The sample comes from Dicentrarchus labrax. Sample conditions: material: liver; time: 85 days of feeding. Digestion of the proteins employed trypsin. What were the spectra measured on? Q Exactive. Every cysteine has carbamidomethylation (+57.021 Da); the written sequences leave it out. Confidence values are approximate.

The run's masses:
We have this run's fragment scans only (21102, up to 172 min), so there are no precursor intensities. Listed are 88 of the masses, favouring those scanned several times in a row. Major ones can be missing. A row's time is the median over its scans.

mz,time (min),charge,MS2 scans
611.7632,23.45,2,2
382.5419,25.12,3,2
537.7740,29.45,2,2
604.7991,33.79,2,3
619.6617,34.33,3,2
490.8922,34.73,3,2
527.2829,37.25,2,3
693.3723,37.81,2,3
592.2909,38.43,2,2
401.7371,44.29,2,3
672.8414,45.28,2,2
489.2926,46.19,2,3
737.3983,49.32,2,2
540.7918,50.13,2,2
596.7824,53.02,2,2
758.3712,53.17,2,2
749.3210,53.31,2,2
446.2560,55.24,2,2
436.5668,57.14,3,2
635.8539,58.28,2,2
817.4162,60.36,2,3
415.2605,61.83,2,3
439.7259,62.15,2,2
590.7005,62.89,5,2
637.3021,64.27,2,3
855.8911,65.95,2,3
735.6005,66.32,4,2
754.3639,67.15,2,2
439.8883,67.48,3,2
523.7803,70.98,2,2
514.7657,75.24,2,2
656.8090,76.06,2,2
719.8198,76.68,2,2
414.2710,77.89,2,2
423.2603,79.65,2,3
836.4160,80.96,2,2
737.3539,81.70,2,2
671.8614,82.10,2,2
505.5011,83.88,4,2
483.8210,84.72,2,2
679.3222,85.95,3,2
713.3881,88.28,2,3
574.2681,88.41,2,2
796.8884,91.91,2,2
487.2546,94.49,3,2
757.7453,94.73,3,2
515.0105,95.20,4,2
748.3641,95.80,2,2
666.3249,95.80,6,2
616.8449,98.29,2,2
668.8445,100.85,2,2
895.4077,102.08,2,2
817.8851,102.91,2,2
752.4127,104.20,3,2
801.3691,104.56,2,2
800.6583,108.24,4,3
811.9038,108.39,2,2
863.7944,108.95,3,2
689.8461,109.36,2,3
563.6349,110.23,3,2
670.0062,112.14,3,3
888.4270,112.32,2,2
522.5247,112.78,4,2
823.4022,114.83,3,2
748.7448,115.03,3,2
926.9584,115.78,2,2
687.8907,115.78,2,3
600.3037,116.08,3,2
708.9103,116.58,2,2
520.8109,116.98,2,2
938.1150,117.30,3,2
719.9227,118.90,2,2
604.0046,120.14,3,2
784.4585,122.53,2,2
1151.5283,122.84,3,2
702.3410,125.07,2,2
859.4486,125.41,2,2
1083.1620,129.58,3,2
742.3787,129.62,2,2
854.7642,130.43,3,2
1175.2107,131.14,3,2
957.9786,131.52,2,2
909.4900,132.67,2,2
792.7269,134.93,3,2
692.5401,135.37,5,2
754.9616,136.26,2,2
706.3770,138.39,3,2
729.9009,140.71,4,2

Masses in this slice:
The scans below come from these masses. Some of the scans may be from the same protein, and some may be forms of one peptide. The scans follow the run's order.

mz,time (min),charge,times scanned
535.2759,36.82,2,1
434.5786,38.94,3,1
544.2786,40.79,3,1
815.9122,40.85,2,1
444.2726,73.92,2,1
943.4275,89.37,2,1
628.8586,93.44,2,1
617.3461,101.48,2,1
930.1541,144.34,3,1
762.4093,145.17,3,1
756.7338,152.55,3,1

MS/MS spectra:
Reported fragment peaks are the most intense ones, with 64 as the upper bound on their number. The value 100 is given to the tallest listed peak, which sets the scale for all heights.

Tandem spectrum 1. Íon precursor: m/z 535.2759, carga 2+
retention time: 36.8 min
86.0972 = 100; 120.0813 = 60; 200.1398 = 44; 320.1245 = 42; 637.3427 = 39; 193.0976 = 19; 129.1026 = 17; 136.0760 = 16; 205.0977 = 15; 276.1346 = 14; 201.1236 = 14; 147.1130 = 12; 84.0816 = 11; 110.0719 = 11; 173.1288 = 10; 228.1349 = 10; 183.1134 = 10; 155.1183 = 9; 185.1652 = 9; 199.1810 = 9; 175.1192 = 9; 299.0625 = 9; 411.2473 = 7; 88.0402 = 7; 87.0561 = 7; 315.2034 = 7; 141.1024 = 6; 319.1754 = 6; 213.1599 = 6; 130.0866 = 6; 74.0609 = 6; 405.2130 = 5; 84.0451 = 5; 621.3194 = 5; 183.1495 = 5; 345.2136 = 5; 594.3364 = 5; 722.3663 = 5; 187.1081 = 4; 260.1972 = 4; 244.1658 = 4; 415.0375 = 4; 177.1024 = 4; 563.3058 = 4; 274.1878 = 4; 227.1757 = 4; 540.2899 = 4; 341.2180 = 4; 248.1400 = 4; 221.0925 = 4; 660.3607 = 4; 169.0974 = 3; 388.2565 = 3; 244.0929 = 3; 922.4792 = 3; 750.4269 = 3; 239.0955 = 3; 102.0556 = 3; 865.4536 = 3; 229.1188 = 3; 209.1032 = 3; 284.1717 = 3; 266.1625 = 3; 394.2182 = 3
Labelled peaks: 175.1192 y1, 274.1878 y2, 411.2473 y3, 540.2899 y4, 637.3427 y5, 319.1754 y5++, 750.4269 y6, 865.4536 y7, 922.4792 y8, 205.0977 b2, 320.1245 b3, 394.2182 y3-NH3, 177.1024 a2, 201.1236 int DL-CO, 229.1188 int DL, 84.0451 imm E-H2O, 86.0972 imm L/I, 88.0402 imm D, 102.0556 imm E, 110.0719 imm H, 120.0813 imm F
Possible sequences:
* FGDLPEHVR (prob. 0.99)
Source protein: C3/C5 convertase (LOC127363596, A0A8C4EH92)

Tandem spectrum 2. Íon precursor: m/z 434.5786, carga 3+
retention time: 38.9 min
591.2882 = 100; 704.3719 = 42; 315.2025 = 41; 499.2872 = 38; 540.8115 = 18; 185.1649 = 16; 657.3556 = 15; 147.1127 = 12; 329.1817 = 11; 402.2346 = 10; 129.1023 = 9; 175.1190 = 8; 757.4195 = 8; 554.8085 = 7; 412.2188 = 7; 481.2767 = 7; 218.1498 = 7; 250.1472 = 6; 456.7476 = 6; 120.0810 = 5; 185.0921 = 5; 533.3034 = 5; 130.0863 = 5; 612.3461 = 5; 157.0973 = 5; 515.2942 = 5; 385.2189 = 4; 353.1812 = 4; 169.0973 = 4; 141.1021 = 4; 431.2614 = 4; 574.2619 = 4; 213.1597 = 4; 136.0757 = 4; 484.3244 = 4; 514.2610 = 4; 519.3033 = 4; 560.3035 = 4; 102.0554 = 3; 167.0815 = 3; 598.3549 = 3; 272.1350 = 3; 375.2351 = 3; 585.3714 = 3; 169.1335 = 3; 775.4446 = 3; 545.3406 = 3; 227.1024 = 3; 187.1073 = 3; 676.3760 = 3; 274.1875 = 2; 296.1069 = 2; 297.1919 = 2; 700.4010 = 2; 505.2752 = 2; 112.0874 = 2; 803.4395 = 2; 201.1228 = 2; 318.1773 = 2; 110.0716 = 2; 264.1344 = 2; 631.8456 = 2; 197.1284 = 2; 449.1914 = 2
Labelled peaks: 147.1127 y1, 218.1498 y2, 315.2025 y3, 402.2346 y4, 499.2872 y5, 250.1472 y5++, 598.3549 y6, 591.2882 b5, 704.3719 b6, 803.4395 b7, 129.1023 y1-H2O, 130.0863 y1-NH3, 201.1228 y2-NH3, 297.1919 y3-H2O, 481.2767 y5-H2O, 120.0810 b2-NH3++, 574.2619 b5-NH3, 676.3760 a6, 775.4446 a7, 141.1021 int PA-CO, 157.0973 int PS-CO, 167.0815 int PS-H2O, 169.0973 int PA, 169.1335 int VP-CO, 185.0921 int PS, 185.1649 int IV-CO, 197.1284 int VP, 213.1597 int IV, 353.1812 int PSPA, 112.0874 imm R-NH3, 136.0757 imm Y
Possible sequences:
* RVYGDIVPSPAK (prob. 0.99)
Source protein: Succinate-semialdehyde dehydrogenase (A0A8P4G5P1)

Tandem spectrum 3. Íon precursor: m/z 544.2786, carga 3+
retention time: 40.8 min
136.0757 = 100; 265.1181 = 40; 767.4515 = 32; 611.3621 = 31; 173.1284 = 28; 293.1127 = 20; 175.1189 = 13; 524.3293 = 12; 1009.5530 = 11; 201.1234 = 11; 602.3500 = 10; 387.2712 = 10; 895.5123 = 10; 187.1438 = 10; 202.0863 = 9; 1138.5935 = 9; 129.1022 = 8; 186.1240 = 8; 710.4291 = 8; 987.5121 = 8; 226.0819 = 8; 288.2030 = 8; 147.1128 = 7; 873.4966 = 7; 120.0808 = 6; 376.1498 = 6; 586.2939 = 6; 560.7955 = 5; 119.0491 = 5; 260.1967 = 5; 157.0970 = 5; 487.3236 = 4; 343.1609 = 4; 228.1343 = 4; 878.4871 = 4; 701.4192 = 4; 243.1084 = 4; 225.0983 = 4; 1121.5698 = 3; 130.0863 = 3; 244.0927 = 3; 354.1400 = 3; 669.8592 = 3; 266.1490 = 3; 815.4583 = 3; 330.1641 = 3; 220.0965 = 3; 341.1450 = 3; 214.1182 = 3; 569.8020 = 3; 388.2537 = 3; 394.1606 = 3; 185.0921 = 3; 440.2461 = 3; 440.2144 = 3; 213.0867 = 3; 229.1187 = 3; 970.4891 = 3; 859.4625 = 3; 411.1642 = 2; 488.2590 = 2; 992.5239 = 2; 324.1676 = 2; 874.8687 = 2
Labelled peaks: 175.1189 y1, 288.2030 y2, 387.2712 y3, 524.3293 y4, 611.3621 y5, 710.4291 y6, 767.4515 y7, 895.5123 y8, 1009.5530 y9, 1138.5935 y10, 569.8020 y10++, 669.8592 y12++, 293.1127 b2, 394.1606 b3, 878.4871 y8-NH3, 992.5239 y9-NH3, 1121.5698 y10-NH3, 560.7955 y10-H2O++, 376.1498 b3-H2O, 265.1181 a2, 173.1284 int TV-CO, 201.1234 int TV, 225.0983 int SH, 226.0819 int EN-H2O, 229.1187 int VE, 243.1084 int NQ, 244.0927 int EN, 324.1676 int VSH, 330.1641 int ETV, 343.1609 int VEN, 136.0757 imm Y
Possible sequences:
* YETVENQGVSHVLR (prob. 0.99)
Source protein: Ubiquinol-cytochrome c reductase core protein 2a (LOC127356605, A0A8C4GW69)
Likely also present: VGDNVDVQIK (2+, m/z 543.79): 147.1128 y1, 157.0970 b2, 260.1967 y2, 388.2537 y3, 487.3236 y4, 602.3500 y5, 701.4192 y6, 815.4583 y7, 987.5121 y9

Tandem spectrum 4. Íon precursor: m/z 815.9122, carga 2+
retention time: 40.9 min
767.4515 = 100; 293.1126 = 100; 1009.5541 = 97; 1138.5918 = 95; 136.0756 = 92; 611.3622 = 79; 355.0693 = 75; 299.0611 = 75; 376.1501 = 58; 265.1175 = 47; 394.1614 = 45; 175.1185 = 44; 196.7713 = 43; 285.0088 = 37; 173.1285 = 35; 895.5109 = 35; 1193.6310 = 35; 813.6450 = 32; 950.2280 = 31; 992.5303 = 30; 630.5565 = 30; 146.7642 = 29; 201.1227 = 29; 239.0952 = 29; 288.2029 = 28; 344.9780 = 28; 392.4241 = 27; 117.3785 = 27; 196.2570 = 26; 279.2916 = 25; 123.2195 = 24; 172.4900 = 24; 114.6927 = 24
Same neutral mass as scan 3, at another charge and at about the same time. The peaks in common include that scan's b3, y1, y2, y5, y7, y8, y9 and y10.
Labelled peaks: 175.1185 y1, 288.2029 y2, 611.3622 y5, 767.4515 y7, 895.5109 y8, 1009.5541 y9, 1138.5918 y10, 293.1126 b2, 394.1614 b3, 992.5303 y9-NH3, 376.1501 b3-H2O, 265.1175 a2, 173.1285 int TV-CO, 201.1227 int TV, 136.0756 imm Y
Possible sequences:
* YETVENQGVSHVLR (prob. 0.99)
Source protein: Ubiquinol-cytochrome c reductase core protein 2a (LOC127356605, A0A8C4GW69)

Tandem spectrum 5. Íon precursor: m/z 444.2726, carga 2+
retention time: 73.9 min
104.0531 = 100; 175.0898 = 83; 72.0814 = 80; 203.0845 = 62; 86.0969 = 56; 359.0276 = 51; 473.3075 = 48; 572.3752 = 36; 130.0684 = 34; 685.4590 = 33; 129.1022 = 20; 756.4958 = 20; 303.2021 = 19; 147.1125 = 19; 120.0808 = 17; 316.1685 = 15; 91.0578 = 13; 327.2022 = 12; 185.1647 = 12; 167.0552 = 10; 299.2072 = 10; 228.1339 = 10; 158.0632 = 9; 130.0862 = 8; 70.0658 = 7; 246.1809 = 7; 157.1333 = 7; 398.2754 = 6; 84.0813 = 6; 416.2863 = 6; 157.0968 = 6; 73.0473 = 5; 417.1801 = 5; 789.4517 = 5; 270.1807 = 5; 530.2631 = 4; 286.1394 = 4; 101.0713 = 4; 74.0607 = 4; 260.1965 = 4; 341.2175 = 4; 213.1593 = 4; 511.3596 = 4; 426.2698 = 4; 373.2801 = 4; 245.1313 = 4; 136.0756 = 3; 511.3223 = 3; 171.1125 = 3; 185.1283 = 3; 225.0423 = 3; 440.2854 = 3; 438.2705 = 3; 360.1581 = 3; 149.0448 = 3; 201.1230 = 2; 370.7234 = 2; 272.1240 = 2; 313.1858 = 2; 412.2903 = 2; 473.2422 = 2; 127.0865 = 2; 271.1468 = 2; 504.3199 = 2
Labelled peaks: 147.1125 y1, 246.1809 y2, 303.2021 y3, 416.2863 y4, 473.3075 y5, 572.3752 y6, 685.4590 y7, 756.4958 y8, 203.0845 b2, 316.1685 b3, 129.1022 y1-H2O, 130.0862 y1-NH3, 398.2754 y4-H2O, 175.0898 a2, 157.1333 int AL-CO, 171.1125 int GL, 185.1283 int AL, 185.1647 int LV-CO, 213.1593 int LV, 228.1339 int GLG, 270.1807 int LVG, 327.2022 int VGLG, 341.2175 int ALVG, 72.0814 imm V, 84.0813 imm K-NH3, 86.0969 imm L/I, 104.0531 imm M
Possible sequences:
* MALVGLGVK (prob. 0.99)
Source protein: Ubiquinol-cytochrome c reductase core protein 2a (LOC127356605, A0A8C4GW69)
Likely also present: VGDIMIIK (2+, m/z 444.77): 157.0968 b2, 260.1965 y2, 272.1240 b3, 373.2801 y3, 504.3199 y4, 789.4517 y7

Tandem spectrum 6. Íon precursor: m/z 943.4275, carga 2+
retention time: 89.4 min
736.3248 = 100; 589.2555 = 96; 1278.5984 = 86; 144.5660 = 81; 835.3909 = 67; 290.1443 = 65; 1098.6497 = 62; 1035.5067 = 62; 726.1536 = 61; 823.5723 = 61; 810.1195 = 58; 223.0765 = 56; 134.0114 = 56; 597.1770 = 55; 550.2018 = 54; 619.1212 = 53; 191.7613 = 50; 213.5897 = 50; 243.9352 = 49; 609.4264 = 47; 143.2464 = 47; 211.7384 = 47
Labelled peaks: 290.1443 y2, 589.2555 y5, 736.3248 y6, 835.3909 y7, 1035.5067 y9, 1278.5984 y11
Possible sequences:
* VTDEYNESLVFSPDDR (prob. 0.90)
Source protein: NAD kinase 2, mitochondrial (nadk2, A0A8P4GBN0)

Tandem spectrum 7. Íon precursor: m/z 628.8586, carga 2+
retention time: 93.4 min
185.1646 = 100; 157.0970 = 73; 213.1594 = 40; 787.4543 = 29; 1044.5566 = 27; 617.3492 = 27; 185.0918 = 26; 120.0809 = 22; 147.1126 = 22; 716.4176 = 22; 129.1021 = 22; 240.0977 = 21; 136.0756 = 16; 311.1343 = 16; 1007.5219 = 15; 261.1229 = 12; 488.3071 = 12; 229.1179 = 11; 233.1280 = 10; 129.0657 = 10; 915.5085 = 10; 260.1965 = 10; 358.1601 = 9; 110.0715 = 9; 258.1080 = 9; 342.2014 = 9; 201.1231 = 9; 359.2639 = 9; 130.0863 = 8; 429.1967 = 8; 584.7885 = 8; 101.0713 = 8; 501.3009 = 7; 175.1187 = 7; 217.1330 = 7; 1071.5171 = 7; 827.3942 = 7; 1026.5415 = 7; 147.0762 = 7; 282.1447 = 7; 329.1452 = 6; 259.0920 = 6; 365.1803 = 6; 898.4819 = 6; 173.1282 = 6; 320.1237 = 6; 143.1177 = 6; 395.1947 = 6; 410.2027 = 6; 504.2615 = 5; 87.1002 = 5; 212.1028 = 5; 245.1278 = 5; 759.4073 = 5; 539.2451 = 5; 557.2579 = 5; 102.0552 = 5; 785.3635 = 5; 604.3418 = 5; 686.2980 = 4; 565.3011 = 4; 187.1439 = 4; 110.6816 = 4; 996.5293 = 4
Labelled peaks: 147.1126 y1, 260.1965 y2, 359.2639 y3, 488.3071 y4, 617.3492 y5, 716.4176 y6, 787.4543 y7, 915.5085 y8, 1044.5566 y9, 213.1594 b2, 342.2014 b3, 129.1021 y1-H2O, 130.0863 y1-NH3, 898.4819 y8-NH3, 1026.5415 y9-H2O, 185.1646 a2, 201.1231 int VE-CO, 229.1179 int VE, 240.0977 int EQ-H2O, 258.1080 int EQ, 259.0920 int EE, 311.1343 int EQA-H2O, 329.1452 int EQA, 358.1601 int VEE, 429.1967 int AVEE, 101.0713 imm Q, 102.0552 imm E
Possible sequences:
* LVEQAVEEVLK (prob. 0.99)
Source protein: NAD kinase 2, mitochondrial (nadk2, A0A8P4GBN0)

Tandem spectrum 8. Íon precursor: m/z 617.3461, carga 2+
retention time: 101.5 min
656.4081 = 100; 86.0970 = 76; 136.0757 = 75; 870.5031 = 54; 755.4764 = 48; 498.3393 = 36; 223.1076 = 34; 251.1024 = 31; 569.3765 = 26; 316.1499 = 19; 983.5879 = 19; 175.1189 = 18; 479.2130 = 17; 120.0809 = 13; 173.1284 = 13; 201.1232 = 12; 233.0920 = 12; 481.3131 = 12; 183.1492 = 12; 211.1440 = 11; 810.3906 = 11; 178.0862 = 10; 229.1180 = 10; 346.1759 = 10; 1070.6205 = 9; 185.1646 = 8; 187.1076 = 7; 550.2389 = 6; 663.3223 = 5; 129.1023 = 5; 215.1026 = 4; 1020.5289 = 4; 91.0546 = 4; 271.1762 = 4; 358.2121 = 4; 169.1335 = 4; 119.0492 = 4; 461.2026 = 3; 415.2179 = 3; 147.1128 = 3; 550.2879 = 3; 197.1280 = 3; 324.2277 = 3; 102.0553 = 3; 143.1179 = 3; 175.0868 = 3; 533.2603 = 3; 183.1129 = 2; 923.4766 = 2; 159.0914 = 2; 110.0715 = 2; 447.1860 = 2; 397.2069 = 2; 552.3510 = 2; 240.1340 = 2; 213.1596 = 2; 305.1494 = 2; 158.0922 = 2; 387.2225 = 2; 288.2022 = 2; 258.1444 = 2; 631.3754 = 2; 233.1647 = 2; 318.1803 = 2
Labelled peaks: 175.1189 y1, 288.2022 y2, 498.3393 y4, 569.3765 y5, 656.4081 y6, 755.4764 y7, 870.5031 y8, 983.5879 y9, 1070.6205 y10, 251.1024 b2, 479.2130 b4, 158.0922 y1-NH3, 271.1762 y2-NH3, 481.3131 y4-NH3, 552.3510 y5-NH3, 233.0920 b2-H2O, 346.1759 b3-H2O, 461.2026 b4-H2O, 223.1076 a2, 173.1284 int SL-CO, 183.1129 int SL-H2O, 183.1492 int PL-CO, 187.1076 int VS, 201.1232 int SL, 211.1440 int PL, 215.1026 int DV, 229.1180 int LD, 240.1340 int VSA-H2O, 258.1444 int VSA, 316.1499 int SLD, 324.2277 int PLL, 415.2179 int SLDV, 86.0970 imm L/I, 136.0757 imm Y
Possible sequences:
* YSLDVSAPLLR (prob. 0.99)
Source protein: Succinate-semialdehyde dehydrogenase (A0A8P4G5P1)

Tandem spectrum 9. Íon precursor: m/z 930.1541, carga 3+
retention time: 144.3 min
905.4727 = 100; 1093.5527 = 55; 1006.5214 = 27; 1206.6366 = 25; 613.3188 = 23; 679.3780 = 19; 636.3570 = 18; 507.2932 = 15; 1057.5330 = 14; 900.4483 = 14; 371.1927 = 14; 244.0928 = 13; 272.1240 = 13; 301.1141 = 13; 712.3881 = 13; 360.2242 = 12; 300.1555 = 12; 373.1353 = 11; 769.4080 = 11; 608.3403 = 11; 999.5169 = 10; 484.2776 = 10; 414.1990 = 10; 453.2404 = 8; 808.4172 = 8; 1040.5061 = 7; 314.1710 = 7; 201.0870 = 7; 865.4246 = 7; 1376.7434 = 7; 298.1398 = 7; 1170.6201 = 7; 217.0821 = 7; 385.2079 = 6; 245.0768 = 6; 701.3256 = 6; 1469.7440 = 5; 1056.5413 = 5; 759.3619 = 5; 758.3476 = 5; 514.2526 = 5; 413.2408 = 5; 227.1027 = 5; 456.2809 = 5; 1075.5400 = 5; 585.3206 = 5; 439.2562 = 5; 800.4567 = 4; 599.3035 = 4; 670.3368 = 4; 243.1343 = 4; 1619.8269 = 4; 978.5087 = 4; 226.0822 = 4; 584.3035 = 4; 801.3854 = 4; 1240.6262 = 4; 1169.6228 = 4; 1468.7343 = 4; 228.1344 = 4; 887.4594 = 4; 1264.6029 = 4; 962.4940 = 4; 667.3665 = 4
Labelled peaks: 360.2242 y4, 507.2932 y5, 608.3403 y6, 679.3780 y7, 808.4172 y8, 905.4727 y9, 453.2404 y9++, 1006.5214 y10, 1093.5527 y11, 1206.6366 y12, 1376.7434 y14, 1619.8269 y16, 300.1555 b3, 371.1927 b4, 484.2776 b5, 613.3188 b6, 712.3881 b7, 769.4080 b8, 900.4483 b9, 999.5169 b10, 1056.5413 b11, 1169.6228 b12, 1469.7440 b15, 887.4594 y9-H2O, 1075.5400 y11-H2O, 456.2809 a5, 585.3206 a6, 201.0870 int AE, 226.0822 int NE-H2O, 227.1027 int PE, 228.1344 int IN, 243.1343 int LE, 244.0928 int NE, 272.1240 int AEA, 298.1398 int PEA, 301.1141 int NEG, 314.1710 int EAL, 385.2079 int AEAL, 413.2408 int ALEV, 414.1990 int GINE
Possible sequences:
* VAEALEVGMVGINEGLLSTPEATFGGVK (prob. 0.99)
Source protein: a variant or close relative of Succinate-semialdehyde dehydrogenase (A0A8P4G5P1)

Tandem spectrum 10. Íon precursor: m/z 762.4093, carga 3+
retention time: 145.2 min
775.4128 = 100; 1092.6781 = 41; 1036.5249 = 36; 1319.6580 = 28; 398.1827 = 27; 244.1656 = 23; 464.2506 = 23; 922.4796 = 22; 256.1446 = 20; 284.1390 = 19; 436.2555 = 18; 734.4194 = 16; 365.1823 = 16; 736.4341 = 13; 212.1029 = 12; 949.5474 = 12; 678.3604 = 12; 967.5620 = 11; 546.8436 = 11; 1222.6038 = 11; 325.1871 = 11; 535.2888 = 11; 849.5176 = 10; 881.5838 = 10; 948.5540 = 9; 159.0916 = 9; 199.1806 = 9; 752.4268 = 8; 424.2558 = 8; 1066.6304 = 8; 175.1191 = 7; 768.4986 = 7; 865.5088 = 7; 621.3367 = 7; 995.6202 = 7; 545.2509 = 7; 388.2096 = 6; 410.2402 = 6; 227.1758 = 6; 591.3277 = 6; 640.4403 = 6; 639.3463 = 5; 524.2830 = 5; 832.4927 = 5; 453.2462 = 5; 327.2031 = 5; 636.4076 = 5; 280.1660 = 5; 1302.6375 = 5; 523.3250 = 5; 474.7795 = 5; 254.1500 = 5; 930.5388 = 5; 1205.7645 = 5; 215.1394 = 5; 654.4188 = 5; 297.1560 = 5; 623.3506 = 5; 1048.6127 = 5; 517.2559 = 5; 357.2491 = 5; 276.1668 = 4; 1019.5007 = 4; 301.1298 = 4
Labelled peaks: 175.1191 y1, 276.1668 y2, 591.3277 y5, 678.3604 y6, 775.4128 y7, 388.2096 y7++, 922.4796 y8, 1036.5249 y9, 1222.6038 y10, 1319.6580 y11, 325.1871 b3, 639.3463 b7, 752.4268 b8, 865.5088 b9, 1019.5007 y9-NH3, 1302.6375 y11-NH3, 365.1823 b4-NH3, 464.2506 b5-NH3, 535.2888 b6-NH3, 621.3367 b7-H2O, 734.4194 b8-H2O, 948.5540 b10-H2O, 199.1806 int II-CO, 215.1394 int IT, 227.1758 int II, 254.1500 int PVG, 256.1446 int PW-CO, 284.1390 int PW, 301.1298 int WN, 327.2031 int VGVA, 398.1827 int PWN, 424.2558 int PVGVA, 545.2509 int PWNF, 159.0916 imm W
Possible sequences:
* QPVGVASIITPWNFPSAMITR (prob. 0.99)
Source protein: a variant or close relative of Succinate-semialdehyde dehydrogenase (A0A8P4G5P1)

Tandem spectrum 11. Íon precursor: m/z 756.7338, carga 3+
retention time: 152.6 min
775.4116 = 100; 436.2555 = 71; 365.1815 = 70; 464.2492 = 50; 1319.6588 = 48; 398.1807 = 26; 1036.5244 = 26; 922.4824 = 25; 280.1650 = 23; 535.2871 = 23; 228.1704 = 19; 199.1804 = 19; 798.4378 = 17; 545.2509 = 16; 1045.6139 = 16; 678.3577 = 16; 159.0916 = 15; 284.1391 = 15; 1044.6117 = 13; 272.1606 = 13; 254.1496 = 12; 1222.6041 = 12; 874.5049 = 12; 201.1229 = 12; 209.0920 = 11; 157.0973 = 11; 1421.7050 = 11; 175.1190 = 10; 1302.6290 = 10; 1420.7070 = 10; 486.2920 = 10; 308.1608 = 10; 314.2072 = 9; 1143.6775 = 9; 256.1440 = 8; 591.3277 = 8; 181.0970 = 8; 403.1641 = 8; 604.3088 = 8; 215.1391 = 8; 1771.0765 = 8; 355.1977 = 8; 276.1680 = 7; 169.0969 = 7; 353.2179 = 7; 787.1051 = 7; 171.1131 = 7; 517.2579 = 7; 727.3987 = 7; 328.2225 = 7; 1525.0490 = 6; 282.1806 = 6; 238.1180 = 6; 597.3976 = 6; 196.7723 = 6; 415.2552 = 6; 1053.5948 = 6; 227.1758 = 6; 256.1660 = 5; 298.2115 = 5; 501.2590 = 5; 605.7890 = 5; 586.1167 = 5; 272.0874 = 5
Compared with scan 10, this peptide measures about 17.03 Da lighter. The peaks in common include scan 10's y2, y5, y6, y7, y8, y9, y10 and y11. Shifted by that mass: that scan's b3 to 308.1608.
Labelled peaks: 175.1190 y1, 276.1680 y2, 591.3277 y5, 678.3577 y6, 775.4116 y7, 922.4824 y8, 1036.5244 y9, 1222.6041 y10, 1319.6588 y11, 1420.7070 y12, 209.0920 b2, 308.1608 b3, 365.1815 b4, 464.2492 b5, 535.2871 b6, 1302.6290 y11-NH3, 604.3088 b7-H2O, 181.0970 a2, 280.1650 a3, 436.2555 a5, 157.0973 int VG, 171.1131 int VA, 199.1804 int II-CO, 201.1229 int SI, 215.1391 int IT, 227.1758 int II, 254.1496 int PVG, 256.1440 int PW-CO, 256.1660 int VGV, 272.1606 int ASI, 284.1391 int PW, 314.2072 int SII, 328.2225 int IIT, 353.2179 int PVGV, 398.1807 int PWN, 415.2552 int SIIT, 545.2509 int PWNF, 159.0916 imm W, 1421.7050 y12 M+1
Possible sequences:
* (pyro)-QPVGVASIITPWNFPSAMITR (prob. 0.99)
Source protein: a variant or close relative of Succinate-semialdehyde dehydrogenase (A0A8P4G5P1)

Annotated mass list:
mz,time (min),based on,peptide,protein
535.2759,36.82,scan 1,FGDLPEHVR,C3/C5 convertase (A0A8C4EH92)
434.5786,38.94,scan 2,RVYGDIVPSPAK,Succinate-semialdehyde dehydrogenase (A0A8P4G5P1)
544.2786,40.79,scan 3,YETVENQGVSHVLR,Ubiquinol-cytochrome c reductase core protein 2a (A0A8C4GW69)
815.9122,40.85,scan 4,YETVENQGVSHVLR,Ubiquinol-cytochrome c reductase core protein 2a (A0A8C4GW69)
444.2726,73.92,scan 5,MALVGLGVK,Ubiquinol-cytochrome c reductase core protein 2a (A0A8C4GW69)
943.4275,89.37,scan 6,VTDEYNESLVFSPDDR,nadk2
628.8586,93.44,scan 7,LVEQAVEEVLK,nadk2
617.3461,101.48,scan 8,YSLDVSAPLLR,Succinate-semialdehyde dehydrogenase (A0A8P4G5P1)
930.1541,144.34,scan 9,VAEALEVGMVGINEGLLSTPEATFGGVK,a variant or close relative of Succinate-semialdehyde dehydrogenase (A0A8P4G5P1)
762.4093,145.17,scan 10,QPVGVASIITPWNFPSAMITR,a variant or close relative of Succinate-semialdehyde dehydrogenase (A0A8P4G5P1)
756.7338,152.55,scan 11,(pyro)-QPVGVASIITPWNFPSAMITR,a variant or close relative of Succinate-semialdehyde dehydrogenase (A0A8P4G5P1)

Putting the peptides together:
- Scans 2, 8, 9, 10 and 11: 4 peptides of Succinate-semialdehyde dehydrogenase (A0A8P4G5P1) or of its close relatives.
- Scans 3, 4 and 5: 2 peptides of Ubiquinol-cytochrome c reductase core protein 2a (LOC127356605, A0A8C4GW69). These scans cover residues 77-90 and 224-232 of its 473 residues.
- Scans 6 and 7: 2 peptides of NAD kinase 2, mitochondrial (nadk2, A0A8P4GBN0). These scans cover residues 333-343 and 363-378 of its 449 residues.